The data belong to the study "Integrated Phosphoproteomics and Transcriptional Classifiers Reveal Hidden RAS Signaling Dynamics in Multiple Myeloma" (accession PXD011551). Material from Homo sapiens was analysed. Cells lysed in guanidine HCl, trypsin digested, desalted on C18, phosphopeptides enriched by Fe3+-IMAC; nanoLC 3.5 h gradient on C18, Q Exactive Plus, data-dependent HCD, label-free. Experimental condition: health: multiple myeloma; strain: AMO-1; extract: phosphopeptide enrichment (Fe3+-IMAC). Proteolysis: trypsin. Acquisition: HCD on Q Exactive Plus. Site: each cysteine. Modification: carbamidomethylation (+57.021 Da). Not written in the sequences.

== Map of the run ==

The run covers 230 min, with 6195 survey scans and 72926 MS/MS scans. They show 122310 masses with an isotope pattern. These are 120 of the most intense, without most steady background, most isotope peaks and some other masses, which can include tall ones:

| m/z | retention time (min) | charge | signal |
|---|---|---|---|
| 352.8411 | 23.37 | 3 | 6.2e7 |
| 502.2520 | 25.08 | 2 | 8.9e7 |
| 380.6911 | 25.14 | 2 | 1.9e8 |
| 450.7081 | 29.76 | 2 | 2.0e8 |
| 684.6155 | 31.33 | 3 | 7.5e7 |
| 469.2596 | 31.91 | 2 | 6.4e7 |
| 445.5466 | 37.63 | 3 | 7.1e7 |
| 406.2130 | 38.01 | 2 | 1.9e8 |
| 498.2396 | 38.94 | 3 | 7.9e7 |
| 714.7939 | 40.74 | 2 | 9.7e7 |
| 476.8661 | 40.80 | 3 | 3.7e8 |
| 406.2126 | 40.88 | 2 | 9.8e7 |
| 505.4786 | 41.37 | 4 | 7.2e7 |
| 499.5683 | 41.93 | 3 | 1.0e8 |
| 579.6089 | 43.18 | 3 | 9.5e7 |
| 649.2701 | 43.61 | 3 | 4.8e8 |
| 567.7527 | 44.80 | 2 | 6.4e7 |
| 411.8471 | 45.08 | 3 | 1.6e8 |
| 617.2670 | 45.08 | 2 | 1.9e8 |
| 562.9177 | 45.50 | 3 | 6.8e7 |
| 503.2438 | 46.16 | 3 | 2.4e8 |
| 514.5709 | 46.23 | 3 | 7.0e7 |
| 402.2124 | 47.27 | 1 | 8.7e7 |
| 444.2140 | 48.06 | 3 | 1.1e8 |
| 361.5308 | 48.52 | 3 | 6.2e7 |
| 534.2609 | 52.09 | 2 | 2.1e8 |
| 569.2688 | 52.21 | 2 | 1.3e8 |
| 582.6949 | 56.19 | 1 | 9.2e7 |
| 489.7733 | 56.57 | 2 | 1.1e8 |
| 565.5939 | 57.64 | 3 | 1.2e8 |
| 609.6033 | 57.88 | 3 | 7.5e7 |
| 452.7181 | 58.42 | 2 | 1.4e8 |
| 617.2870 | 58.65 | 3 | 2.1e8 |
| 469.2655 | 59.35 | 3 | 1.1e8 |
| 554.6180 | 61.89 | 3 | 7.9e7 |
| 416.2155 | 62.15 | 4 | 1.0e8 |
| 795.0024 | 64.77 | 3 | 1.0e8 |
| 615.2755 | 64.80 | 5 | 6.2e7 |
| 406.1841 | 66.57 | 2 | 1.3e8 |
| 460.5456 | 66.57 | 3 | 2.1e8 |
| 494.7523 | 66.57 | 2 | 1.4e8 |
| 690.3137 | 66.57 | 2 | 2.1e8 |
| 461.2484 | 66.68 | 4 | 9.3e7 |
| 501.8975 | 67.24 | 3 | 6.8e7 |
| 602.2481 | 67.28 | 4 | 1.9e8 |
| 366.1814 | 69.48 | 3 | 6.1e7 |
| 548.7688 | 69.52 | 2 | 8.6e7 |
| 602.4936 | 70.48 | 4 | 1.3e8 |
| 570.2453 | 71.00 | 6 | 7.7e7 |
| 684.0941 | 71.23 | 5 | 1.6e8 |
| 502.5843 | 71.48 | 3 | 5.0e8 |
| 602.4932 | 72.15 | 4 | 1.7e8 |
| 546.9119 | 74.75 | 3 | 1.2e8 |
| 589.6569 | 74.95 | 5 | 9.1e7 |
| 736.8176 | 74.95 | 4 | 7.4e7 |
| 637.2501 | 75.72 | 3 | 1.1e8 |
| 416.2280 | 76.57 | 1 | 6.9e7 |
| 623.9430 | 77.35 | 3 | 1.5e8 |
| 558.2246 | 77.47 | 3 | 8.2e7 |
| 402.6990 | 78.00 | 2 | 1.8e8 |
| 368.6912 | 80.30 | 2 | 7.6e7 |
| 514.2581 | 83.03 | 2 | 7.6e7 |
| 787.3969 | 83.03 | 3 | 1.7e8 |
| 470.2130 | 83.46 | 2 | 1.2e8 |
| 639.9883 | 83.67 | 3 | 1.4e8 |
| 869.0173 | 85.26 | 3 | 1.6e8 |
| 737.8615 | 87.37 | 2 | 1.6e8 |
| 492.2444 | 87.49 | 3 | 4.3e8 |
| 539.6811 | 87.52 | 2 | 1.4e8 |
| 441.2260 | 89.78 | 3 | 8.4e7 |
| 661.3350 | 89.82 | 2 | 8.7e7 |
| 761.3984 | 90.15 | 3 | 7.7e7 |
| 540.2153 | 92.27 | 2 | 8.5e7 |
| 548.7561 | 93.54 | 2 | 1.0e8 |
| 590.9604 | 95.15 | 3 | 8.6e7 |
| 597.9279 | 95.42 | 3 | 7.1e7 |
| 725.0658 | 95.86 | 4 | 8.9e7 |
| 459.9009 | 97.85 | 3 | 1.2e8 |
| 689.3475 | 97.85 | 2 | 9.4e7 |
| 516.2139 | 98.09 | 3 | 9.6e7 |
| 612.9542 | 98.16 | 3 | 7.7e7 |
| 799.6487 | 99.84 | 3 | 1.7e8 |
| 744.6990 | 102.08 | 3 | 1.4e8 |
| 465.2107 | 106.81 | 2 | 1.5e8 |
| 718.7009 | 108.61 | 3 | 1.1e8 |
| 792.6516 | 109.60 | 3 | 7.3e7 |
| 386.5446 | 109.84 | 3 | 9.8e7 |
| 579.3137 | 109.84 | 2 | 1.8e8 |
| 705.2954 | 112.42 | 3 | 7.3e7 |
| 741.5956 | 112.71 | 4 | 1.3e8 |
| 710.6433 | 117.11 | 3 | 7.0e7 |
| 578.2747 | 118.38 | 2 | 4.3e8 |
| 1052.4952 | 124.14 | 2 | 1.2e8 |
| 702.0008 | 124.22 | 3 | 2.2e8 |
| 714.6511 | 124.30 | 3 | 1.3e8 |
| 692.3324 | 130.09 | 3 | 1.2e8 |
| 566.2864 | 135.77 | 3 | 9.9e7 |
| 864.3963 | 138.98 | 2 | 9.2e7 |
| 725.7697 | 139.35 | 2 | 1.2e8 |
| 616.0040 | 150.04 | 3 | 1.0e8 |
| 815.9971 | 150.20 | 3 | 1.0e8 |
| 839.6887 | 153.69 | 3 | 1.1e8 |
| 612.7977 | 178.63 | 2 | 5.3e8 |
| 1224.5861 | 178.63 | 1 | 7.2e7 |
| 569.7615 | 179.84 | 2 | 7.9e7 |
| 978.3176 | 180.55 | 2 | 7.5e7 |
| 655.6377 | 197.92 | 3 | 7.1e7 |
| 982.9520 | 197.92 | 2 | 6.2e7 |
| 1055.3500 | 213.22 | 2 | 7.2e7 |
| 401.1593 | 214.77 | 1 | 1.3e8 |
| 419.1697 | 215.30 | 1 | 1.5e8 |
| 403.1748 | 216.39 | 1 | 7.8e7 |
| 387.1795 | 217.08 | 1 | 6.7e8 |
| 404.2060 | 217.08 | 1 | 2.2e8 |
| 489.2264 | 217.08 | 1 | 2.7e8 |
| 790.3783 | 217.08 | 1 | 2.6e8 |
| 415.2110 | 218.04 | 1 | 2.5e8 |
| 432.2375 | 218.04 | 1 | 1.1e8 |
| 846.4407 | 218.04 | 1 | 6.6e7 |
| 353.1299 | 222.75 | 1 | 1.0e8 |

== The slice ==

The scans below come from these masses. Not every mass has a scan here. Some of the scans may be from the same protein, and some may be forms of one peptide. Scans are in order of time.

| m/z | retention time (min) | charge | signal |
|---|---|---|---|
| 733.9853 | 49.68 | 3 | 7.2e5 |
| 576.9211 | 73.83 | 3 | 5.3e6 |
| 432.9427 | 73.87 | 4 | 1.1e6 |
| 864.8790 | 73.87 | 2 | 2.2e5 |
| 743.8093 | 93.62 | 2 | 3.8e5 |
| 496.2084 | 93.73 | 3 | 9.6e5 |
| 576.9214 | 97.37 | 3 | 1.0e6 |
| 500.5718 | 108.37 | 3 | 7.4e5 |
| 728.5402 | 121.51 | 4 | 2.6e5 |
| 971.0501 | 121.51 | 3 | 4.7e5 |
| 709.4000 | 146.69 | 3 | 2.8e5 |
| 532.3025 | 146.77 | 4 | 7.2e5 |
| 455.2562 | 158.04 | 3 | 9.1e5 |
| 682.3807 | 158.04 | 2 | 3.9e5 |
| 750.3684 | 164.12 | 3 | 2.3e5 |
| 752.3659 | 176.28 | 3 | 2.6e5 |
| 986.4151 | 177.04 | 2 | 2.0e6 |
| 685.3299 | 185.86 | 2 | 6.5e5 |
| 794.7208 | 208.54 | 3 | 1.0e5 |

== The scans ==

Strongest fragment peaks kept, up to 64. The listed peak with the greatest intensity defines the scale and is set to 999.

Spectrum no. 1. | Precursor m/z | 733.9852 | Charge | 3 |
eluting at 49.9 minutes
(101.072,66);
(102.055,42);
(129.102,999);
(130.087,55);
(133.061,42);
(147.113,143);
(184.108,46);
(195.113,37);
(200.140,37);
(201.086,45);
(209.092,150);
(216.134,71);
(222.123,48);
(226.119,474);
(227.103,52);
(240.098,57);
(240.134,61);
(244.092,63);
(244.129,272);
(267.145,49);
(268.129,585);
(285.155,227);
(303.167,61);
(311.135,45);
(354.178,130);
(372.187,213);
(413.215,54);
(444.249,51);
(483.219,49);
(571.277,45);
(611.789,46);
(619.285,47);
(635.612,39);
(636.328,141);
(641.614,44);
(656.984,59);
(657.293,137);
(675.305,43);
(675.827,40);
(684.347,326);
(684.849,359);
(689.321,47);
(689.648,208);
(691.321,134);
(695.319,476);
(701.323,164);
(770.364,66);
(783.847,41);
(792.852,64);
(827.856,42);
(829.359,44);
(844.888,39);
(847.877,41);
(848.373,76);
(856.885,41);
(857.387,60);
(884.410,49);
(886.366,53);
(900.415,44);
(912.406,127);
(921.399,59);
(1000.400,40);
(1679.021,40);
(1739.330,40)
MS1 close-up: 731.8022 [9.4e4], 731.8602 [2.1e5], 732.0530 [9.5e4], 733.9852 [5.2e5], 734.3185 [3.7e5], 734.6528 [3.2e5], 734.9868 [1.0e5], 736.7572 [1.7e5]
Matches:
- DKQQAEENEKNLEDQSS(ph)K | 55%
- DKQQAEENEKNLEDQS(ph)SK | 45%
Peak annotations (best match):
(101.072,66) [immonium Q];
(102.055,42) [immonium E];
(129.102,999) [y1-H2O+];
(130.087,55) [y1-NH3+];
(133.061,42) [unknown];
(147.113,143) [y1+];
(184.108,46) [unknown];
(195.113,37) [unknown];
(200.140,37) [unknown];
(201.086,45) [unknown];
(209.092,150) [unknown];
(216.134,71) [a2+];
(222.123,48) [unknown];
(226.119,474) [b2-H2O+];
(227.103,52) [b2-NH3+];
(240.098,57) [unknown];
(240.134,61) [unknown];
(244.092,63) [unknown];
(244.129,272) [b2+];
(267.145,49) [unknown];
(268.129,585) [unknown];
(285.155,227) [unknown];
(303.167,61) [y3-H3PO4+];
(311.135,45) [unknown];
(354.178,130) [b3-H2O+];
(372.187,213) [b3+];
(413.215,54) [unknown];
(444.249,51) [unknown];
(483.219,49) [b4-NH3+];
(571.277,45) [b5+];
(611.789,46) [unknown];
(619.285,47) [unknown];
(635.612,39) [unknown];
(636.328,141) [unknown];
(641.614,44) [unknown];
(656.984,59) [unknown];
(657.293,137) [unknown];
(675.305,43) [y6-H3PO4+];
(675.827,40) [unknown];
(684.347,326) [unknown];
(684.849,359) [unknown];
(689.321,47) [unknown];
(689.648,208) [unknown];
(691.321,134) [unknown];
(695.319,476) [unknown];
(701.323,164) [precursor-H3PO4+++];
(770.364,66) [b13-NH3++];
(783.847,41) [unknown];
(792.852,64) [unknown];
(827.856,42) [b14-NH3++];
(829.359,44) [b7+];
(844.888,39) [unknown];
(847.877,41) [unknown];
(848.373,76) [unknown];
(856.885,41) [unknown];
(857.387,60) [unknown];
(884.410,49) [unknown];
(886.366,53) [y7+];
(900.415,44) [b15++];
(912.406,127) [unknown];
(921.399,59) [unknown];
(1000.400,40) [y8+];
(1679.021,40) [unknown];
(1739.330,40) [unknown]

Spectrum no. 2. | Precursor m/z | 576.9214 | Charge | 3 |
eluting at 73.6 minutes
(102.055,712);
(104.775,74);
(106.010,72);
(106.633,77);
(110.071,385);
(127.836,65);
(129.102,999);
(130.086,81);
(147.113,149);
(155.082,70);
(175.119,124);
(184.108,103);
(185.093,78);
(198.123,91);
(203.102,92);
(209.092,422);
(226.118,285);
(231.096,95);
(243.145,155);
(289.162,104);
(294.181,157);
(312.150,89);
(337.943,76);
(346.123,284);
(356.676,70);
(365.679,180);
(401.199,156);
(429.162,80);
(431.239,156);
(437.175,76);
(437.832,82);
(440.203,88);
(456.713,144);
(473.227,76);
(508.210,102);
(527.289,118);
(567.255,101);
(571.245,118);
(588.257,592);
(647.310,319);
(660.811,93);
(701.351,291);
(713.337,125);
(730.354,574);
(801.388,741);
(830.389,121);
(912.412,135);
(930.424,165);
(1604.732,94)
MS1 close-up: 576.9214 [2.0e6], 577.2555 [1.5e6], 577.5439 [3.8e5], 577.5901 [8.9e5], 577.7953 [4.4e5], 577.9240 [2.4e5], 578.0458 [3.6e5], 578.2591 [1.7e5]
Matches:
- NKTEDLEAT(ph)SEHFK | 90%
- NKTEDLEATS(ph)EHFK | 5%
Peak annotations (best match):
(102.055,712) [immonium E];
(104.775,74) [unknown];
(106.010,72) [unknown];
(106.633,77) [unknown];
(110.071,385) [immonium H];
(127.836,65) [unknown];
(129.102,999) [y1-H2O+];
(130.086,81) [y1-NH3+];
(147.113,149) [y1+];
(155.082,70) [unknown];
(175.119,124) [unknown];
(184.108,103) [unknown];
(185.093,78) [unknown];
(198.123,91) [unknown];
(203.102,92) [int. TE-CO];
(209.092,422) [unknown];
(226.118,285) [b2-NH3+];
(231.096,95) [int. TE];
(243.145,155) [b2+];
(289.162,104) [unknown];
(294.181,157) [y2+];
(312.150,89) [unknown];
(337.943,76) [unknown];
(346.123,284) [int. TED];
(356.676,70) [unknown];
(365.679,180) [y6-H3PO4++];
(401.199,156) [y7-H3PO4++];
(429.162,80) [unknown];
(431.239,156) [y3+];
(437.175,76) [unknown];
(437.832,82) [unknown];
(440.203,88) [unknown];
(456.713,144) [unknown];
(473.227,76) [b4+];
(508.210,102) [unknown];
(527.289,118) [unknown];
(567.255,101) [unknown];
(571.245,118) [y9++];
(588.257,592) [b5+];
(647.310,319) [y5+];
(660.811,93) [unknown];
(701.351,291) [b6+];
(713.337,125) [unknown];
(730.354,574) [y6-H3PO4+];
(801.388,741) [y7-H3PO4+];
(830.389,121) [b7+];
(912.412,135) [unknown];
(930.424,165) [y8-H3PO4+];
(1604.732,94) [unknown]

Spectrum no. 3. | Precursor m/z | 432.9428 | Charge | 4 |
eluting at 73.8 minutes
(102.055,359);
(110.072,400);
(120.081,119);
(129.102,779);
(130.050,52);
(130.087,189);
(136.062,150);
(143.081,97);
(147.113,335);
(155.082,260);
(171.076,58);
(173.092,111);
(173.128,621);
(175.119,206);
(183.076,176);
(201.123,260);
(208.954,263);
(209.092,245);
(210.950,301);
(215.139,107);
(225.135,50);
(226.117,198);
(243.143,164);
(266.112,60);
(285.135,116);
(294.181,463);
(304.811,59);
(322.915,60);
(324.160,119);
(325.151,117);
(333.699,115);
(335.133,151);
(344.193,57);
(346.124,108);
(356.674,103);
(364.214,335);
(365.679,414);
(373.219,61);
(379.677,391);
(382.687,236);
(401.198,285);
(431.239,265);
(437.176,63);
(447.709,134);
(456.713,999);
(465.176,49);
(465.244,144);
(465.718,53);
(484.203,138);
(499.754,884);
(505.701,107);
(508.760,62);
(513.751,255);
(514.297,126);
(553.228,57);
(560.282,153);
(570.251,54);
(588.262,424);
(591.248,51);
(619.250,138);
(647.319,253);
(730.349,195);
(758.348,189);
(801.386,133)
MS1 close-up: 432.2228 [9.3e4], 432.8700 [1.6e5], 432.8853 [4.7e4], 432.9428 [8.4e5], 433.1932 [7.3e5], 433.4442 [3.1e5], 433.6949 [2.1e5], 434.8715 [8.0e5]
The same neutral mass as scan 2, in a different charge state and at about the same time. Shared peaks include that scan's b2+, b5+, y1+, y2+, y3+ and y5+.
Matches:
- NKTEDLEAT(ph)SEHFK | 95%
Peak annotations:
(102.055,359) [immonium E];
(110.072,400) [immonium H];
(120.081,119) [immonium F];
(129.102,779) [y1-H2O+];
(130.050,52) [unknown];
(130.087,189) [y1-NH3+];
(136.062,150) [unknown];
(143.081,97) [unknown];
(147.113,335) [y1+];
(155.082,260) [unknown];
(171.076,58) [unknown];
(173.092,111) [unknown];
(173.128,621) [unknown];
(175.119,206) [unknown];
(183.076,176) [unknown];
(201.123,260) [unknown];
(208.954,263) [unknown];
(209.092,245) [unknown];
(210.950,301) [unknown];
(215.139,107) [unknown];
(225.135,50) [b2-H2O+];
(226.117,198) [b2-NH3+];
(243.143,164) [b2+];
(266.112,60) [unknown];
(285.135,116) [unknown];
(294.181,463) [y2+];
(304.811,59) [unknown];
(322.915,60) [unknown];
(324.160,119) [y5++];
(325.151,117) [unknown];
(333.699,115) [unknown];
(335.133,151) [unknown];
(344.193,57) [b3+];
(346.124,108) [int. TED];
(356.674,103) [unknown];
(364.214,335) [unknown];
(365.679,414) [y6-H3PO4++];
(373.219,61) [unknown];
(379.677,391) [unknown];
(382.687,236) [unknown];
(401.198,285) [y7-H3PO4++];
(431.239,265) [y3+];
(437.176,63) [unknown];
(447.709,134) [unknown];
(456.713,999) [unknown];
(465.176,49) [unknown];
(465.244,144) [unknown];
(465.718,53) [y8-H3PO4++];
(484.203,138) [unknown];
(499.754,884) [unknown];
(505.701,107) [y8-H2O++];
(508.760,62) [unknown];
(513.751,255) [unknown];
(514.297,126) [unknown];
(553.228,57) [unknown];
(560.282,153) [y4+];
(570.251,54) [b5-H2O+];
(588.262,424) [b5+];
(591.248,51) [unknown];
(619.250,138) [unknown];
(647.319,253) [y5+];
(730.349,195) [y6-H3PO4+];
(758.348,189) [unknown];
(801.386,133) [y7-H3PO4+]

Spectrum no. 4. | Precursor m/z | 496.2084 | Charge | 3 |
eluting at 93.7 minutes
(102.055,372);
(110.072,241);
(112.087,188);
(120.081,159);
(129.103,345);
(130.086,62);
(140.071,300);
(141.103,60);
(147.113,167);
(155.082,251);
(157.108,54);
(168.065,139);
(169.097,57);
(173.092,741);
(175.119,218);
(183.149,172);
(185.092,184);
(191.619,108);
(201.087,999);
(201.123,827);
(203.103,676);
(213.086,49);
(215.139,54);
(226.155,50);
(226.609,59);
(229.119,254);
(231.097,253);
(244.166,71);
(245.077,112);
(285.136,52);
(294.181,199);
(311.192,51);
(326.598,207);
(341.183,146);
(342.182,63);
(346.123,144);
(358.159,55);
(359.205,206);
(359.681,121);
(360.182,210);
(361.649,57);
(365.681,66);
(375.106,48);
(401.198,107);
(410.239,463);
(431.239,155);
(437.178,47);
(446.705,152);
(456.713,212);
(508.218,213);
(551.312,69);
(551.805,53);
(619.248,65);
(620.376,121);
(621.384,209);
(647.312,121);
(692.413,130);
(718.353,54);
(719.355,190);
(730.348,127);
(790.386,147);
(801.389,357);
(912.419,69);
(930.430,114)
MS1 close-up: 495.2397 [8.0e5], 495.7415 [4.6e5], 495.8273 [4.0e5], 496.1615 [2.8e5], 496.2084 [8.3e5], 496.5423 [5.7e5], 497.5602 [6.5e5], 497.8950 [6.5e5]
Relative to scan 3, this peptide measures about 242.14 Da lighter. Shared peaks include that scan's y1+, y2+, y3+ and y5+. Moved by the same mass: that scan's b5+ to 346.123 (b3+ here).
Matches:
- TEDLEAT(ph)SEHFK | 95%
Peak annotations:
(102.055,372) [immonium E];
(110.072,241) [immonium H];
(112.087,188) [unknown];
(120.081,159) [immonium F];
(129.103,345) [y1-H2O+];
(130.086,62) [y1-NH3+];
(140.071,300) [unknown];
(141.103,60) [unknown];
(147.113,167) [y1+];
(155.082,251) [unknown];
(157.108,54) [unknown];
(168.065,139) [unknown];
(169.097,57) [unknown];
(173.092,741) [unknown];
(175.119,218) [unknown];
(183.149,172) [unknown];
(185.092,184) [unknown];
(191.619,108) [unknown];
(201.087,999) [unknown];
(201.123,827) [unknown];
(203.103,676) [a2+];
(213.086,49) [b2-H2O+];
(215.139,54) [unknown];
(226.155,50) [unknown];
(226.609,59) [unknown];
(229.119,254) [unknown];
(231.097,253) [b2+];
(244.166,71) [unknown];
(245.077,112) [unknown];
(285.136,52) [unknown];
(294.181,199) [y2+];
(311.192,51) [unknown];
(326.598,207) [unknown];
(341.183,146) [unknown];
(342.182,63) [unknown];
(346.123,144) [b3+];
(358.159,55) [int. EDL];
(359.205,206) [unknown];
(359.681,121) [unknown];
(360.182,210) [unknown];
(361.649,57) [unknown];
(365.681,66) [y6-H3PO4++];
(375.106,48) [unknown];
(401.198,107) [y7-H3PO4++];
(410.239,463) [unknown];
(431.239,155) [y3+];
(437.178,47) [unknown];
(446.705,152) [unknown];
(456.713,212) [unknown];
(508.218,213) [unknown];
(551.312,69) [unknown];
(551.805,53) [unknown];
(619.248,65) [unknown];
(620.376,121) [unknown];
(621.384,209) [unknown];
(647.312,121) [y5+];
(692.413,130) [unknown];
(718.353,54) [unknown];
(719.355,190) [unknown];
(730.348,127) [y6-H3PO4+];
(790.386,147) [unknown];
(801.389,357) [y7-H3PO4+];
(912.419,69) [unknown];
(930.430,114) [y8-H3PO4+]

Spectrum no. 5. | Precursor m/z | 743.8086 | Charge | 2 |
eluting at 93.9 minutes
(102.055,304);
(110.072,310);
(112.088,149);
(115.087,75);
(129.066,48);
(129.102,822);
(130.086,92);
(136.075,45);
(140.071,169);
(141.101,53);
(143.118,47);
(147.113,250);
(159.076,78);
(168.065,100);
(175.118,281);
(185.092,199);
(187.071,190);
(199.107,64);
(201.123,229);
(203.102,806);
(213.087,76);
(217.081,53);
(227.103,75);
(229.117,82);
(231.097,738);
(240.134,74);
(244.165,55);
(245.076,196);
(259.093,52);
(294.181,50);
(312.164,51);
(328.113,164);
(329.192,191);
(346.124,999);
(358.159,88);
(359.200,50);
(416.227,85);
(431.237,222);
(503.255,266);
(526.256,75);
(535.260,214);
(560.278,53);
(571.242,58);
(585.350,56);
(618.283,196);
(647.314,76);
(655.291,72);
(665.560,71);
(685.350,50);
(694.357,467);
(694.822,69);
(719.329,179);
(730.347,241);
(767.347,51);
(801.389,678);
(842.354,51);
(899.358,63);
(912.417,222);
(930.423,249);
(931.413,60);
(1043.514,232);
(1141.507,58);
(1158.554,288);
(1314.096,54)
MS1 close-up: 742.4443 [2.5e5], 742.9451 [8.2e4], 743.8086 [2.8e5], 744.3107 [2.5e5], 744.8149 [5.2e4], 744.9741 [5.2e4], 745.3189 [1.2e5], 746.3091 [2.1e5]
The same neutral mass as scan 4, at another charge and at about the same time. The peaks in common include that scan's b2+, b3+, y1+, y2+, y3+ and y5+.
Matches:
- TEDLEAT(ph)SEHFK | 90%
- TEDLEATS(ph)EHFK | 5%
Peak annotations (best match):
(102.055,304) [immonium E];
(110.072,310) [immonium H];
(112.088,149) [unknown];
(115.087,75) [unknown];
(129.066,48) [unknown];
(129.102,822) [y1-H2O+];
(130.086,92) [y1-NH3+];
(136.075,45) [unknown];
(140.071,169) [unknown];
(141.101,53) [unknown];
(143.118,47) [unknown];
(147.113,250) [y1+];
(159.076,78) [unknown];
(168.065,100) [unknown];
(175.118,281) [unknown];
(185.092,199) [unknown];
(187.071,190) [unknown];
(199.107,64) [unknown];
(201.123,229) [int. DL-CO];
(203.102,806) [a2+];
(213.087,76) [b2-H2O+];
(217.081,53) [int. SE];
(227.103,75) [unknown];
(229.117,82) [int. DL];
(231.097,738) [b2+];
(240.134,74) [unknown];
(244.165,55) [unknown];
(245.076,196) [int. ED];
(259.093,52) [unknown];
(294.181,50) [y2+];
(312.164,51) [unknown];
(328.113,164) [b3-H2O+];
(329.192,191) [unknown];
(346.124,999) [b3+];
(358.159,88) [int. EDL];
(359.200,50) [unknown];
(416.227,85) [unknown];
(431.237,222) [y3+];
(503.255,266) [unknown];
(526.256,75) [unknown];
(535.260,214) [unknown];
(560.278,53) [y4+];
(571.242,58) [y9++];
(585.350,56) [unknown];
(618.283,196) [unknown];
(647.314,76) [y5+];
(655.291,72) [unknown];
(665.560,71) [unknown];
(685.350,50) [unknown];
(694.357,467) [unknown];
(694.822,69) [precursor-H3PO4++];
(719.329,179) [unknown];
(730.347,241) [y6-H3PO4+];
(767.347,51) [unknown];
(801.389,678) [y7-H3PO4+];
(842.354,51) [unknown];
(899.358,63) [y7+];
(912.417,222) [unknown];
(930.423,249) [y8-H3PO4+];
(931.413,60) [unknown];
(1043.514,232) [y9-H3PO4+];
(1141.507,58) [y9+];
(1158.554,288) [y10-H3PO4+];
(1314.096,54) [unknown]

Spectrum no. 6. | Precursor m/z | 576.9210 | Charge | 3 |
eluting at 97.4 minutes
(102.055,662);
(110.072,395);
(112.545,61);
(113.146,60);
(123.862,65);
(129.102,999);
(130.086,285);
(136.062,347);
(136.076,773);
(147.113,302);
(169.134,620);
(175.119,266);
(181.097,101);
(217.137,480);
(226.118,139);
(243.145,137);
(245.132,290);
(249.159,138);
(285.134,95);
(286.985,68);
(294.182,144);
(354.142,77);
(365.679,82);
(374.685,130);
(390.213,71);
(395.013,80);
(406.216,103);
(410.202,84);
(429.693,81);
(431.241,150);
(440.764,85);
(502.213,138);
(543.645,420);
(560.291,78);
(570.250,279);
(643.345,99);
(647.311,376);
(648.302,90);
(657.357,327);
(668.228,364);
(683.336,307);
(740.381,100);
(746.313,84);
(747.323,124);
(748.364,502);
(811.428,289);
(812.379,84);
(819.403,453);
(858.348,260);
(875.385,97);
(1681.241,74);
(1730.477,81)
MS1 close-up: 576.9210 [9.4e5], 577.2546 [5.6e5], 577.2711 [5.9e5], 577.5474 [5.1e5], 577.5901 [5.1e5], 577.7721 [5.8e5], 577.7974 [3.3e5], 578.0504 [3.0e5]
Same neutral mass as scan 3, in a different charge state, but 24 min later. A modification may sit on another residue here, which would move the fragments between the two sites. Shared peaks include scan 3's b2+, y1+, y2+, y3+, y4+ and y5+.
Matches:
- NKT(ph)EDLEATSEHFK | 99%
Peak annotations:
(102.055,662) [immonium E];
(110.072,395) [immonium H];
(112.545,61) [unknown];
(113.146,60) [unknown];
(123.862,65) [unknown];
(129.102,999) [y1-H2O+];
(130.086,285) [y1-NH3+];
(136.062,347) [unknown];
(136.076,773) [unknown];
(147.113,302) [y1+];
(169.134,620) [unknown];
(175.119,266) [unknown];
(181.097,101) [unknown];
(217.137,480) [unknown];
(226.118,139) [b2-NH3+];
(243.145,137) [b2+];
(245.132,290) [unknown];
(249.159,138) [unknown];
(285.134,95) [unknown];
(286.985,68) [unknown];
(294.182,144) [y2+];
(354.142,77) [int. SEH];
(365.679,82) [y6-H2O++];
(374.685,130) [y6++];
(390.213,71) [unknown];
(395.013,80) [unknown];
(406.216,103) [unknown];
(410.202,84) [y7++];
(429.693,81) [unknown];
(431.241,150) [y3+];
(440.764,85) [unknown];
(502.213,138) [unknown];
(543.645,420) [unknown];
(560.291,78) [y4+];
(570.250,279) [b5-H3PO4+];
(643.345,99) [unknown];
(647.311,376) [y5+];
(648.302,90) [unknown];
(657.357,327) [unknown];
(668.228,364) [b5+];
(683.336,307) [b6-H3PO4+];
(740.381,100) [unknown];
(746.313,84) [unknown];
(747.323,124) [unknown];
(748.364,502) [y6+];
(811.428,289) [unknown];
(812.379,84) [b7-H3PO4+];
(819.403,453) [y7+];
(858.348,260) [unknown];
(875.385,97) [unknown];
(1681.241,74) [unknown];
(1730.477,81) [unknown]

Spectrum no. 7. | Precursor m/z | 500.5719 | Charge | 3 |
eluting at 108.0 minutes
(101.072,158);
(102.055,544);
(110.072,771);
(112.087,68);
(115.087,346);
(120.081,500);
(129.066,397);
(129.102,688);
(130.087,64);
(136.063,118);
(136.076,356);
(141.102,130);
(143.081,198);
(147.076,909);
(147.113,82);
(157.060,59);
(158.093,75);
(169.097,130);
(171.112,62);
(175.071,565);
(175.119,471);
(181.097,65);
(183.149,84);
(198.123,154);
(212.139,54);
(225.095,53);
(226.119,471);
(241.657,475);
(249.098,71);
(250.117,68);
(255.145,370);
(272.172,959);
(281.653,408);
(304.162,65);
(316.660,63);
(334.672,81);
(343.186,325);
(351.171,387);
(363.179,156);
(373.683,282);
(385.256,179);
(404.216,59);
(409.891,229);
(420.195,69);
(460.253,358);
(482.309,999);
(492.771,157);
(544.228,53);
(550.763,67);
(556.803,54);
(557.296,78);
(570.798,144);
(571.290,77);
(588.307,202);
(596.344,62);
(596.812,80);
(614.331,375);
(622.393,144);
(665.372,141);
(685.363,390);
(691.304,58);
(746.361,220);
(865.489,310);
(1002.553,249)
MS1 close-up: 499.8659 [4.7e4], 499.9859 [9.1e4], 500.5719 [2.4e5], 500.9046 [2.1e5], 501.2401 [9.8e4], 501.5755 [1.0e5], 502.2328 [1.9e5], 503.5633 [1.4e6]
Matches:
- SSPQHSLS(ph)NPLPR | 85%
- SSPQHS(ph)LSNPLPR | 10%
Peak annotations (best match):
(101.072,158) [immonium Q];
(102.055,544) [unknown];
(110.072,771) [immonium H];
(112.087,68) [immonium R-NH3];
(115.087,346) [unknown];
(120.081,500) [unknown];
(129.066,397) [unknown];
(129.102,688) [unknown];
(130.087,64) [unknown];
(136.063,118) [unknown];
(136.076,356) [unknown];
(141.102,130) [unknown];
(143.081,198) [unknown];
(147.076,909) [a2+];
(147.113,82) [unknown];
(157.060,59) [b2-H2O+];
(158.093,75) [y1-NH3+];
(169.097,130) [unknown];
(171.112,62) [unknown];
(175.071,565) [b2+];
(175.119,471) [y1+];
(181.097,65) [unknown];
(183.149,84) [unknown];
(198.123,154) [int. PQ-CO];
(212.139,54) [unknown];
(225.095,53) [unknown];
(226.119,471) [int. PQ];
(241.657,475) [y4++];
(249.098,71) [unknown];
(250.117,68) [unknown];
(255.145,370) [y2-NH3+];
(272.172,959) [y2+];
(281.653,408) [unknown];
(304.162,65) [unknown];
(316.660,63) [unknown];
(334.672,81) [unknown];
(343.186,325) [unknown];
(351.171,387) [unknown];
(363.179,156) [int. PQH];
(373.683,282) [unknown];
(385.256,179) [y3+];
(404.216,59) [unknown];
(409.891,229) [unknown];
(420.195,69) [unknown];
(460.253,358) [unknown];
(482.309,999) [y4+];
(492.771,157) [unknown];
(544.228,53) [unknown];
(550.763,67) [y9++];
(556.803,54) [unknown];
(557.296,78) [unknown];
(570.798,144) [unknown];
(571.290,77) [unknown];
(588.307,202) [unknown];
(596.344,62) [unknown];
(596.812,80) [unknown];
(614.331,375) [y11-H3PO4++];
(622.393,144) [unknown];
(665.372,141) [y6-H3PO4+];
(685.363,390) [unknown];
(691.304,58) [unknown];
(746.361,220) [unknown];
(865.489,310) [y8-H3PO4+];
(1002.553,249) [y9-H3PO4+]

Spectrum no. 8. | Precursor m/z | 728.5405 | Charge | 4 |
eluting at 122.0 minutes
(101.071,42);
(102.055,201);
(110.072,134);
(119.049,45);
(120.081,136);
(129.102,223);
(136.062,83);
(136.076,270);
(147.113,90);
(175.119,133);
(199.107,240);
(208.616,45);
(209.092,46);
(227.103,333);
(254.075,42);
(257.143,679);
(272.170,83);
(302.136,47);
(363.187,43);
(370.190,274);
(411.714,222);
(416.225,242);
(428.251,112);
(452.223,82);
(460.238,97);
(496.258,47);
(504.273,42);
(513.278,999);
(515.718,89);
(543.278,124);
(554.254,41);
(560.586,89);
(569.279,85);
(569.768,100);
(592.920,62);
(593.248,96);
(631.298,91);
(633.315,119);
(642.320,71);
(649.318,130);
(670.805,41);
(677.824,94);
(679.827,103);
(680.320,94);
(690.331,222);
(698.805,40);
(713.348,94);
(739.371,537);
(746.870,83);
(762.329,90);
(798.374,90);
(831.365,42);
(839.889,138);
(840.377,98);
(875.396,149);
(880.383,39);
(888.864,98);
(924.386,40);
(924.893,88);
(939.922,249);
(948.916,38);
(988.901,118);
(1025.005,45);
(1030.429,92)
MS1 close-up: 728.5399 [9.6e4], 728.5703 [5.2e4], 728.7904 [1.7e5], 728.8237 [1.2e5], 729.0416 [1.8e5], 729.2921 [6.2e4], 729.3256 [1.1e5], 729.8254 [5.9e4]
Matches:
- RREEGPPPPS(ph)PDGAS(ph)S(ph)DAEPEPPSGR | 85%
Peak annotations:
(101.071,42) [unknown];
(102.055,201) [immonium E];
(110.072,134) [unknown];
(119.049,45) [unknown];
(120.081,136) [unknown];
(129.102,223) [unknown];
(136.062,83) [unknown];
(136.076,270) [unknown];
(147.113,90) [unknown];
(175.119,133) [y1+];
(199.107,240) [int. EP-CO];
(208.616,45) [y4++];
(209.092,46) [int. EP-H2O];
(227.103,333) [int. EP];
(254.075,42) [unknown];
(257.143,679) [y5++];
(272.170,83) [unknown];
(302.136,47) [unknown];
(363.187,43) [b6++];
(370.190,274) [y7++];
(411.714,222) [b7++];
(416.225,242) [y4+];
(428.251,112) [unknown];
(452.223,82) [unknown];
(460.238,97) [b8++];
(496.258,47) [unknown];
(504.273,42) [unknown];
(513.278,999) [y5+];
(515.718,89) [unknown];
(543.278,124) [b10-H3PO4++];
(554.254,41) [unknown];
(560.586,89) [unknown];
(569.279,85) [unknown];
(569.768,100) [unknown];
(592.920,62) [unknown];
(593.248,96) [unknown];
(631.298,91) [unknown];
(633.315,119) [unknown];
(642.320,71) [y6+];
(649.318,130) [b12-H3PO4++];
(670.805,41) [unknown];
(677.824,94) [b13-H3PO4++];
(679.827,103) [unknown];
(680.320,94) [unknown];
(690.331,222) [unknown];
(698.805,40) [unknown];
(713.348,94) [b14-H3PO4++];
(739.371,537) [y7+];
(746.870,83) [unknown];
(762.329,90) [b14++];
(798.374,90) [unknown];
(831.365,42) [unknown];
(839.889,138) [unknown];
(840.377,98) [unknown];
(875.396,149) [unknown];
(880.383,39) [unknown];
(888.864,98) [unknown];
(924.386,40) [unknown];
(924.893,88) [unknown];
(939.922,249) [unknown];
(948.916,38) [unknown];
(988.901,118) [unknown];
(1025.005,45) [unknown];
(1030.429,92) [unknown]

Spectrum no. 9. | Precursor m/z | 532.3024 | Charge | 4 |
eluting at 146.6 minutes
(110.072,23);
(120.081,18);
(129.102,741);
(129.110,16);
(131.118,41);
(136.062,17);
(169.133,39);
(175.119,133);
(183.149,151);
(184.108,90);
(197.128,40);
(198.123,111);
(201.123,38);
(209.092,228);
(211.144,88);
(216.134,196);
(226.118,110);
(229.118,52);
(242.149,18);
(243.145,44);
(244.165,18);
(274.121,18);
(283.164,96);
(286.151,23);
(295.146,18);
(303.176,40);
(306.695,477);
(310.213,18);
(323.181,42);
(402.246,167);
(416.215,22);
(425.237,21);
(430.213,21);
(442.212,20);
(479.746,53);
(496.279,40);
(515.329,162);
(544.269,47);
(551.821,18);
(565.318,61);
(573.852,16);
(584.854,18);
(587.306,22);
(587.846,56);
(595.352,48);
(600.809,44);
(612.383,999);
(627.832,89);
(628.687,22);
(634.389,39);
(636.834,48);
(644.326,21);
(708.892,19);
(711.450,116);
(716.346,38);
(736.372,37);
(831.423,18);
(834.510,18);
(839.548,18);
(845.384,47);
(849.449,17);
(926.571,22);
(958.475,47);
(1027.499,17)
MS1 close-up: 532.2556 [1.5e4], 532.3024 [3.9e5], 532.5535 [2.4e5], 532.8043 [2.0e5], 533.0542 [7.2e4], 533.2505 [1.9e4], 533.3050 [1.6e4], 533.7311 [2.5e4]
Matches:
- NKPRS(ph)PVVELSKVPLVQR | 99%
Peak annotations:
(110.072,23) [unknown];
(120.081,18) [unknown];
(129.102,741) [unknown];
(129.110,16) [unknown];
(131.118,41) [unknown];
(136.062,17) [unknown];
(169.133,39) [int. PV-CO];
(175.119,133) [y1+];
(183.149,151) [int. PL-CO];
(184.108,90) [unknown];
(197.128,40) [int. PV];
(198.123,111) [int. SK-H2O];
(201.123,38) [int. LS];
(209.092,228) [unknown];
(211.144,88) [int. PL];
(216.134,196) [int. SK];
(226.118,110) [b2-NH3+];
(229.118,52) [int. VE];
(242.149,18) [unknown];
(243.145,44) [b2+];
(244.165,18) [unknown];
(274.121,18) [unknown];
(283.164,96) [b5-H3PO4++];
(286.151,23) [y2-NH3+];
(295.146,18) [unknown];
(303.176,40) [y2+];
(306.695,477) [y5++];
(310.213,18) [int. VPL];
(323.181,42) [unknown];
(402.246,167) [y3+];
(416.215,22) [unknown];
(425.237,21) [int. PVVE];
(430.213,21) [b7++];
(442.212,20) [unknown];
(479.746,53) [b8++];
(496.279,40) [unknown];
(515.329,162) [y4+];
(544.269,47) [b9++];
(551.821,18) [b10-H3PO4++];
(565.318,61) [b5-H3PO4+];
(573.852,16) [unknown];
(584.854,18) [y10++];
(587.306,22) [unknown];
(587.846,56) [unknown];
(595.352,48) [y5-NH3+];
(600.809,44) [b10++];
(612.383,999) [y5+];
(627.832,89) [unknown];
(628.687,22) [y16+++];
(634.389,39) [y11++];
(636.834,48) [unknown];
(644.326,21) [b11++];
(708.892,19) [unknown];
(711.450,116) [y6+];
(716.346,38) [int. PRS(ph)PVV];
(736.372,37) [unknown];
(831.423,18) [unknown];
(834.510,18) [unknown];
(839.548,18) [y7+];
(845.384,47) [unknown];
(849.449,17) [unknown];
(926.571,22) [y8+];
(958.475,47) [unknown];
(1027.499,17) [unknown]

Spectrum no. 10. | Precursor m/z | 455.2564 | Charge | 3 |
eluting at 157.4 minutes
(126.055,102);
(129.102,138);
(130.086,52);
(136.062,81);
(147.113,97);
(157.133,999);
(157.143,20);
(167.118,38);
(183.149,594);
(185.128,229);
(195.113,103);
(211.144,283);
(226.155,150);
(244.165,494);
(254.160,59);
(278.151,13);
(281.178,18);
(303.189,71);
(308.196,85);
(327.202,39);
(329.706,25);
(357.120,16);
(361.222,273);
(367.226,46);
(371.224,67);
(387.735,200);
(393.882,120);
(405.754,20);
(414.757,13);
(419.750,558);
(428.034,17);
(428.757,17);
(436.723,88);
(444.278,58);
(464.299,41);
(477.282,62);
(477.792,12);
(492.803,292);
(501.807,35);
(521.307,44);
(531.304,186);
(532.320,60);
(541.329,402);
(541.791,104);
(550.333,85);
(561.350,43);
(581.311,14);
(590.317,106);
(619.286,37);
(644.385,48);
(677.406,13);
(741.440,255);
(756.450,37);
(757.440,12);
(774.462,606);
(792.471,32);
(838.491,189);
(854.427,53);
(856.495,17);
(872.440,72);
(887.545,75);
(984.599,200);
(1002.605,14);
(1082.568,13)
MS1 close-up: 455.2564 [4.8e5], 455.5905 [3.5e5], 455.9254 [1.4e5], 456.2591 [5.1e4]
Matches:
- ALPPLPRPPT(ph)PK | 99%
Peak annotations:
(126.055,102) [unknown];
(129.102,138) [y1-H2O+];
(130.086,52) [y1-NH3+];
(136.062,81) [unknown];
(147.113,97) [y1+];
(157.133,999) [a2+];
(157.143,20) [unknown];
(167.118,38) [b2-H2O+];
(183.149,594) [int. LP-CO];
(185.128,229) [b2+];
(195.113,103) [int. PP];
(211.144,283) [int. LP];
(226.155,150) [y2-H2O+];
(244.165,494) [y2+];
(254.160,59) [int. PR];
(278.151,13) [unknown];
(281.178,18) [unknown];
(303.189,71) [unknown];
(308.196,85) [int. LPP];
(327.202,39) [y3-H3PO4+];
(329.706,25) [unknown];
(357.120,16) [unknown];
(361.222,273) [b4-H2O+];
(367.226,46) [unknown];
(371.224,67) [unknown];
(387.735,200) [y7-H3PO4++];
(393.882,120) [y10+++];
(405.754,20) [unknown];
(414.757,13) [unknown];
(419.750,558) [unknown];
(428.034,17) [unknown];
(428.757,17) [unknown];
(436.723,88) [y7++];
(444.278,58) [y8-H3PO4++];
(464.299,41) [int. PLPR];
(477.282,62) [unknown];
(477.792,12) [unknown];
(492.803,292) [y9-H3PO4++];
(501.807,35) [unknown];
(521.307,44) [y5-H3PO4+];
(531.304,186) [unknown];
(532.320,60) [unknown];
(541.329,402) [y10-H3PO4++];
(541.791,104) [y9++];
(550.333,85) [unknown];
(561.350,43) [int. PPLPR];
(581.311,14) [y10-H2O++];
(590.317,106) [y10++];
(619.286,37) [y5+];
(644.385,48) [unknown];
(677.406,13) [y6-H3PO4+];
(741.440,255) [unknown];
(756.450,37) [unknown];
(757.440,12) [unknown];
(774.462,606) [y7-H3PO4+];
(792.471,32) [unknown];
(838.491,189) [unknown];
(854.427,53) [y7-H2O+];
(856.495,17) [unknown];
(872.440,72) [y7+];
(887.545,75) [y8-H3PO4+];
(984.599,200) [y9-H3PO4+];
(1002.605,14) [unknown];
(1082.568,13) [y9+]

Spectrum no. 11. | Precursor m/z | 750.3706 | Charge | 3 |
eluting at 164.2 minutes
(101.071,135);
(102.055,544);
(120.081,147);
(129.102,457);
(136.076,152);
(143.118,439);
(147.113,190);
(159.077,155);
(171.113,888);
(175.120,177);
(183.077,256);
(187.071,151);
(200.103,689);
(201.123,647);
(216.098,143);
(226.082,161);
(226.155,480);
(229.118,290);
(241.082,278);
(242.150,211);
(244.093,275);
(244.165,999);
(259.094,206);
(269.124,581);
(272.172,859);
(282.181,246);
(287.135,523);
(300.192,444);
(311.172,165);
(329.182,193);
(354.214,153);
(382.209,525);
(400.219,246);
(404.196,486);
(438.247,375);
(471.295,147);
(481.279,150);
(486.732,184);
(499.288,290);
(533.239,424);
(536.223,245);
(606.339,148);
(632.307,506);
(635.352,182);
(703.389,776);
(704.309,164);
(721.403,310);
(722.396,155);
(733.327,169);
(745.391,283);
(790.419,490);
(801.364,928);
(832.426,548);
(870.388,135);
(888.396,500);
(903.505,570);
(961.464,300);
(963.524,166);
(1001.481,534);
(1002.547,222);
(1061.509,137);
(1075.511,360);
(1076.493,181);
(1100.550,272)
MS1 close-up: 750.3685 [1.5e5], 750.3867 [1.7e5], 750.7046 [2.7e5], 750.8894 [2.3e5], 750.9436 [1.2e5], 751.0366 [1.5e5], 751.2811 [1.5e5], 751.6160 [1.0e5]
Matches:
- VAASPKS(ph)PTAALNESLVECPK | 60%
- VAAS(ph)PKSPTAALNESLVECPK | 25%
- VAASPKSPT(ph)AALNESLVECPK | 15%
Peak annotations (best match):
(101.071,135) [unknown];
(102.055,544) [immonium E];
(120.081,147) [unknown];
(129.102,457) [y1-H2O+];
(136.076,152) [unknown];
(143.118,439) [a2+];
(147.113,190) [y1+];
(159.077,155) [unknown];
(171.113,888) [b2+];
(175.120,177) [unknown];
(183.077,256) [unknown];
(187.071,151) [unknown];
(200.103,689) [unknown];
(201.123,647) [unknown];
(216.098,143) [unknown];
(226.082,161) [unknown];
(226.155,480) [y2-H2O+];
(229.118,290) [unknown];
(241.082,278) [unknown];
(242.150,211) [b3+];
(244.093,275) [unknown];
(244.165,999) [y2+];
(259.094,206) [unknown];
(269.124,581) [unknown];
(272.172,859) [unknown];
(282.181,246) [int. SLV-H2O];
(287.135,523) [unknown];
(300.192,444) [int. SLV];
(311.172,165) [b4-H2O+];
(329.182,193) [b4+];
(354.214,153) [unknown];
(382.209,525) [unknown];
(400.219,246) [unknown];
(404.196,486) [y3+];
(438.247,375) [unknown];
(471.295,147) [unknown];
(481.279,150) [unknown];
(486.732,184) [b10-H2O++];
(499.288,290) [unknown];
(533.239,424) [y4+];
(536.223,245) [unknown];
(606.339,148) [unknown];
(632.307,506) [y5+];
(635.352,182) [unknown];
(703.389,776) [unknown];
(704.309,164) [unknown];
(721.403,310) [unknown];
(722.396,155) [unknown];
(733.327,169) [unknown];
(745.391,283) [y6+];
(790.419,490) [unknown];
(801.364,928) [unknown];
(832.426,548) [y7+];
(870.388,135) [unknown];
(888.396,500) [unknown];
(903.505,570) [unknown];
(961.464,300) [y8+];
(963.524,166) [b11-H3PO4+];
(1001.481,534) [unknown];
(1002.547,222) [unknown];
(1061.509,137) [b11+];
(1075.511,360) [y9+];
(1076.493,181) [unknown];
(1100.550,272) [unknown]

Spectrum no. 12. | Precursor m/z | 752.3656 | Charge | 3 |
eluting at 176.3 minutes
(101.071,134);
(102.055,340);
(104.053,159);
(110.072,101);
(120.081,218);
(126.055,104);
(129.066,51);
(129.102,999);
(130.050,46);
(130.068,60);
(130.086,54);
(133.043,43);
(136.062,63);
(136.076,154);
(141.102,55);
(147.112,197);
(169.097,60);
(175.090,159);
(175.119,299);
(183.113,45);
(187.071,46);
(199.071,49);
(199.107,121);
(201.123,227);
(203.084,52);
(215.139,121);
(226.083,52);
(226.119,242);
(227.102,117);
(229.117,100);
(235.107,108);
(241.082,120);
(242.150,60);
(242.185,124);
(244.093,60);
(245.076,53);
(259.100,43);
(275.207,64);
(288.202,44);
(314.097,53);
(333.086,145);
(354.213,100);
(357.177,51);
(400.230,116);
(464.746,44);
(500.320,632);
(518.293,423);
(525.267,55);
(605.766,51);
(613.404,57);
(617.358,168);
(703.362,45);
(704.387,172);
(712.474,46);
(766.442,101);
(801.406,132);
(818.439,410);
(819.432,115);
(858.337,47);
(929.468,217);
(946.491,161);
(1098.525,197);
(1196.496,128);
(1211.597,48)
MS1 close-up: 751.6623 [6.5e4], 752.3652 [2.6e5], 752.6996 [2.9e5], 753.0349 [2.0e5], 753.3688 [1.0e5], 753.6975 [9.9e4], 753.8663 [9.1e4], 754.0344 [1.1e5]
Matches:
- KLPTSAS(ph)VGCDIQNSVGSNIK | 40%
- KLPTS(ph)ASVGCDIQNSVGSNIK | 30%
- KLPT(ph)SASVGCDIQNSVGSNIK | 15%
Peak annotations (best match):
(101.071,134) [immonium Q];
(102.055,340) [unknown];
(104.053,159) [unknown];
(110.072,101) [unknown];
(120.081,218) [unknown];
(126.055,104) [unknown];
(129.066,51) [unknown];
(129.102,999) [y1-H2O+];
(130.050,46) [unknown];
(130.068,60) [unknown];
(130.086,54) [y1-NH3+];
(133.043,43) [immonium C(cam)];
(136.062,63) [unknown];
(136.076,154) [unknown];
(141.102,55) [unknown];
(147.112,197) [y1+];
(169.097,60) [unknown];
(175.090,159) [unknown];
(175.119,299) [unknown];
(183.113,45) [unknown];
(187.071,46) [unknown];
(199.071,49) [unknown];
(199.107,121) [unknown];
(201.123,227) [unknown];
(203.084,52) [unknown];
(215.139,121) [unknown];
(226.083,52) [unknown];
(226.119,242) [unknown];
(227.102,117) [unknown];
(229.117,100) [unknown];
(235.107,108) [unknown];
(241.082,120) [unknown];
(242.150,60) [unknown];
(242.185,124) [b2+];
(244.093,60) [unknown];
(245.076,53) [unknown];
(259.100,43) [unknown];
(275.207,64) [unknown];
(288.202,44) [unknown];
(314.097,53) [unknown];
(333.086,145) [int. GCD];
(354.213,100) [unknown];
(357.177,51) [int. DIQ];
(400.230,116) [unknown];
(464.746,44) [y9-H2O++];
(500.320,632) [unknown];
(518.293,423) [y5+];
(525.267,55) [unknown];
(605.766,51) [unknown];
(613.404,57) [unknown];
(617.358,168) [y6+];
(703.362,45) [unknown];
(704.387,172) [y7+];
(712.474,46) [unknown];
(766.442,101) [b8-H3PO4+];
(801.406,132) [y8-NH3+];
(818.439,410) [y8+];
(819.432,115) [unknown];
(858.337,47) [unknown];
(929.468,217) [y9-NH3+];
(946.491,161) [y9+];
(1098.525,197) [b11-H3PO4+];
(1196.496,128) [b11+];
(1211.597,48) [b12-H3PO4+]

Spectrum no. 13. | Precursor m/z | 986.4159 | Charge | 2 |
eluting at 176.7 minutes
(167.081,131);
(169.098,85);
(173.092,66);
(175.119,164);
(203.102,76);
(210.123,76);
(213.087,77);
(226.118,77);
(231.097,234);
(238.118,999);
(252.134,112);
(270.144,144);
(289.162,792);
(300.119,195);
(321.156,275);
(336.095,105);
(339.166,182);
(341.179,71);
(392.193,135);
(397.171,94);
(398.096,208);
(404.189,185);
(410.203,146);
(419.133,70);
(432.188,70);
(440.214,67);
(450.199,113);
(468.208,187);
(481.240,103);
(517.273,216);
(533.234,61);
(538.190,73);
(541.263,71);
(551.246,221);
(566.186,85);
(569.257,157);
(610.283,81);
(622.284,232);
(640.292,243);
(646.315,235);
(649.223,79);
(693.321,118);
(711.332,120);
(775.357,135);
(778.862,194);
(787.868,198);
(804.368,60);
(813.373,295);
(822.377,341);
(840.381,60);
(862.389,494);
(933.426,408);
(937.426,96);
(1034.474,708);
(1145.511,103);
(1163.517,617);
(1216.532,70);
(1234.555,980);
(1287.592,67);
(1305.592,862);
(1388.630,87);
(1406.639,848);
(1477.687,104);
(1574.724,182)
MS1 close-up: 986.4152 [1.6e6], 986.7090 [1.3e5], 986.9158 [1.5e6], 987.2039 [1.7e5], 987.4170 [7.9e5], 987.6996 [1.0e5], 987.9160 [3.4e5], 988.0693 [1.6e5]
Matches:
- TES(ph)PATAAETASEELDNR | 99%
Peak annotations:
(167.081,131) [unknown];
(169.098,85) [int. PA];
(173.092,66) [int. AT];
(175.119,164) [y1+];
(203.102,76) [a2+];
(210.123,76) [unknown];
(213.087,77) [b2-H2O+];
(226.118,77) [unknown];
(231.097,234) [b2+];
(238.118,999) [unknown];
(252.134,112) [int. PAT-H2O];
(270.144,144) [int. PAT];
(289.162,792) [y2+];
(300.119,195) [b3-H3PO4+];
(321.156,275) [unknown];
(336.095,105) [int. S(ph)PA];
(339.166,182) [unknown];
(341.179,71) [int. PATA];
(392.193,135) [unknown];
(397.171,94) [b4-H3PO4+];
(398.096,208) [b3+];
(404.189,185) [y3+];
(410.203,146) [unknown];
(419.133,70) [unknown];
(432.188,70) [unknown];
(440.214,67) [unknown];
(450.199,113) [unknown];
(468.208,187) [b5-H3PO4+];
(481.240,103) [unknown];
(517.273,216) [y4+];
(533.234,61) [unknown];
(538.190,73) [a5+];
(541.263,71) [int. PATAAE];
(551.246,221) [unknown];
(566.186,85) [b5+];
(569.257,157) [b6-H3PO4+];
(610.283,81) [unknown];
(622.284,232) [unknown];
(640.292,243) [b7-H3PO4+];
(646.315,235) [y5+];
(649.223,79) [b6-H2O+];
(693.321,118) [unknown];
(711.332,120) [b8-H3PO4+];
(775.357,135) [y6+];
(778.862,194) [y15-H2O++];
(787.868,198) [y15++];
(804.368,60) [unknown];
(813.373,295) [unknown];
(822.377,341) [y16-H3PO4++];
(840.381,60) [b9-H3PO4+];
(862.389,494) [y7+];
(933.426,408) [y8+];
(937.426,96) [precursor-H3PO4++];
(1034.474,708) [y9+];
(1145.511,103) [y10-H2O+];
(1163.517,617) [y10+];
(1216.532,70) [unknown];
(1234.555,980) [y11+];
(1287.592,67) [y12-H2O+];
(1305.592,862) [y12+];
(1388.630,87) [y13-H2O+];
(1406.639,848) [y13+];
(1477.687,104) [y14+];
(1574.724,182) [y15+]

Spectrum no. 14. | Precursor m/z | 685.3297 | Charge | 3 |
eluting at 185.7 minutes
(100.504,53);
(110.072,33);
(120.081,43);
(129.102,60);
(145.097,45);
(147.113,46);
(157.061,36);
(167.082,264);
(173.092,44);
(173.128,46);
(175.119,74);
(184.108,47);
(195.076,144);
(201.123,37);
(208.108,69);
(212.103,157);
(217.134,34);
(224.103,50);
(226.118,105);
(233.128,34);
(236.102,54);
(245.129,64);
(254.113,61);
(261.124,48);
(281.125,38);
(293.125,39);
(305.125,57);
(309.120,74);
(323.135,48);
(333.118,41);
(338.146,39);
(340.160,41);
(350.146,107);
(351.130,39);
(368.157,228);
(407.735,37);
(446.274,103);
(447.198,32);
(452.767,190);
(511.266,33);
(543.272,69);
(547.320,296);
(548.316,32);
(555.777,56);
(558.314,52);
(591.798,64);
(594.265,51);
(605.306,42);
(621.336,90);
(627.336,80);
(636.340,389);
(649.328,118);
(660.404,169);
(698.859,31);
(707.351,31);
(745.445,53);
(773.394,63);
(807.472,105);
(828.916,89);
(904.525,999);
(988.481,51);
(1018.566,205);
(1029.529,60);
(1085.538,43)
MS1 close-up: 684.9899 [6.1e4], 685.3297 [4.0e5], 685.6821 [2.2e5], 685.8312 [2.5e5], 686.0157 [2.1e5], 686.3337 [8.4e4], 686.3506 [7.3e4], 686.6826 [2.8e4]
Matches: unassigned

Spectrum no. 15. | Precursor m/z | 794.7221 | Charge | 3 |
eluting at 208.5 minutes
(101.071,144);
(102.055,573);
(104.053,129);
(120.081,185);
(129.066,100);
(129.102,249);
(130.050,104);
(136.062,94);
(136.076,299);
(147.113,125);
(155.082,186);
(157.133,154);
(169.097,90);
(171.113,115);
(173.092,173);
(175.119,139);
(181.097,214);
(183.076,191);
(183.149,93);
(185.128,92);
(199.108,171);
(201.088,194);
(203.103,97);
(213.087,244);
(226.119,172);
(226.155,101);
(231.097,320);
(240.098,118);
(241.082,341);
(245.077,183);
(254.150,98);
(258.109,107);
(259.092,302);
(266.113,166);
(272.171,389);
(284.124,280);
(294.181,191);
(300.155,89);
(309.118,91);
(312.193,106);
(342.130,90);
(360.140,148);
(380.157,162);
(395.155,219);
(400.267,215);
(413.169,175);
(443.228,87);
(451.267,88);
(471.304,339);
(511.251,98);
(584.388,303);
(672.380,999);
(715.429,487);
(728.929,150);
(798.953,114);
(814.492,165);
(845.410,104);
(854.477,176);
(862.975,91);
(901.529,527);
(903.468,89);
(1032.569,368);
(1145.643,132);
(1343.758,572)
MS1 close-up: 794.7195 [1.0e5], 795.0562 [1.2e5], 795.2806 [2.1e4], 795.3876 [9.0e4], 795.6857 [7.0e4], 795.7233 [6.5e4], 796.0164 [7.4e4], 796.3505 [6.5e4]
Matches:
- EATEEQS(ph)ALPTLMSVMLAKPR | 99%
Peak annotations:
(101.071,144) [immonium Q];
(102.055,573) [a1+];
(104.053,129) [immonium M];
(120.081,185) [unknown];
(129.066,100) [unknown];
(129.102,249) [unknown];
(130.050,104) [unknown];
(136.062,94) [unknown];
(136.076,299) [unknown];
(147.113,125) [unknown];
(155.082,186) [unknown];
(157.133,154) [int. AL-CO];
(169.097,90) [unknown];
(171.113,115) [int. PT-CO];
(173.092,173) [a2+];
(175.119,139) [y1+];
(181.097,214) [int. PT-H2O];
(183.076,191) [b2-H2O+];
(183.149,93) [unknown];
(185.128,92) [int. AL];
(199.108,171) [int. PT];
(201.088,194) [b2+];
(203.103,97) [int. TE-CO];
(213.087,244) [int. TE-H2O];
(226.119,172) [unknown];
(226.155,101) [int. KP];
(231.097,320) [int. TE];
(240.098,118) [int. EQ-H2O];
(241.082,341) [int. EE-H2O];
(245.077,183) [unknown];
(254.150,98) [unknown];
(258.109,107) [int. EQ];
(259.092,302) [int. EE];
(266.113,166) [unknown];
(272.171,389) [y2+];
(284.124,280) [b3-H2O+];
(294.181,191) [int. LPT-H2O];
(300.155,89) [unknown];
(309.118,91) [unknown];
(312.193,106) [int. LPT];
(342.130,90) [int. TEE-H2O];
(360.140,148) [int. TEE];
(380.157,162) [unknown];
(395.155,219) [unknown];
(400.267,215) [y3+];
(413.169,175) [b4-H2O+];
(443.228,87) [unknown];
(451.267,88) [y8++];
(471.304,339) [y4+];
(511.251,98) [unknown];
(584.388,303) [y5+];
(672.380,999) [y12++];
(715.429,487) [y6+];
(728.929,150) [y13++];
(798.953,114) [y15-H3PO4++];
(814.492,165) [y7+];
(845.410,104) [unknown];
(854.477,176) [unknown];
(862.975,91) [y16-H3PO4++];
(901.529,527) [y8+];
(903.468,89) [unknown];
(1032.569,368) [y9+];
(1145.643,132) [y10+];
(1343.758,572) [y12+]

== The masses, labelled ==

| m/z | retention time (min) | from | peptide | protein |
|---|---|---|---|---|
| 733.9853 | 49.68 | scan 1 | DKQQAEENEKNLEDQSS(ph)K (site uncertain) | RFTN1 |
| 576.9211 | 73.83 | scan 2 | NKTEDLEAT(ph)SEHFK (site uncertain) | VAMP8 |
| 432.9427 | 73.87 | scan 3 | NKTEDLEAT(ph)SEHFK | VAMP8 |
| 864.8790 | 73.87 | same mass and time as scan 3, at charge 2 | NKTEDLEAT(ph)SEHFK | VAMP8 |
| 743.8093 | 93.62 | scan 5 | TEDLEAT(ph)SEHFK (site uncertain) | VAMP8 |
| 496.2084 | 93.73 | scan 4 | TEDLEAT(ph)SEHFK | VAMP8 |
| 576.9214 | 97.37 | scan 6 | NKT(ph)EDLEATSEHFK | VAMP8 |
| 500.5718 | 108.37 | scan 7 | SSPQHSLS(ph)NPLPR (site uncertain) | TLK2 |
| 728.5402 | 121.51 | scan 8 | RREEGPPPPS(ph)PDGAS(ph)S(ph)DAEPEPPSGR | SMC4 |
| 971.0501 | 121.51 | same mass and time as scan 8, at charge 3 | RREEGPPPPS(ph)PDGAS(ph)S(ph)DAEPEPPSGR | SMC4 |
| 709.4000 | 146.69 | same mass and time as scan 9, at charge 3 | NKPRS(ph)PVVELSKVPLVQR | GRK2 |
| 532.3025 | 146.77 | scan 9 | NKPRS(ph)PVVELSKVPLVQR | GRK2 |
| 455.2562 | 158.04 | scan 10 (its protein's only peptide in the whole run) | ALPPLPRPPT(ph)PK | SIRT6 (rests on one peptide) |
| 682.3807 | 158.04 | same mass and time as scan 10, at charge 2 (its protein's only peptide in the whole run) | ALPPLPRPPT(ph)PK | SIRT6 (rests on one peptide) |
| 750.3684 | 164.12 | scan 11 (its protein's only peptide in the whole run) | VAASPKS(ph)PTAALNESLVECPK (site uncertain) | CEP55 (rests on one peptide) |
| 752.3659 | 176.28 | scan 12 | KLPTSAS(ph)VGCDIQNSVGSNIK (site uncertain) | ZNF644 |
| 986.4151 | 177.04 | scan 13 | TES(ph)PATAAETASEELDNR | SMC4 |
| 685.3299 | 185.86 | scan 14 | unlabelled | - |
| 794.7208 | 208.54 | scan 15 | EATEEQS(ph)ALPTLMSVMLAKPR | TLK2 |

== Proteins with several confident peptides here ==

- Scans 2, 3, 4, 5 and 6: 2 peptides of Vesicle-associated membrane protein 8 (VAMP8, Q9BV40). These scans cover residues 46-59 of its 100 residues.
- Scans 7 and 15: 2 peptides of Serine/threonine-protein kinase tousled-like 2 (TLK2, Q86UE8). These scans cover residues 110-122 and 138-158 of its 772 residues.
- Scans 8 and 13: 2 peptides of Structural maintenance of chromosomes protein 4 (SMC4, Q9NTJ3). These scans cover residues 13-56 of its 1288 residues.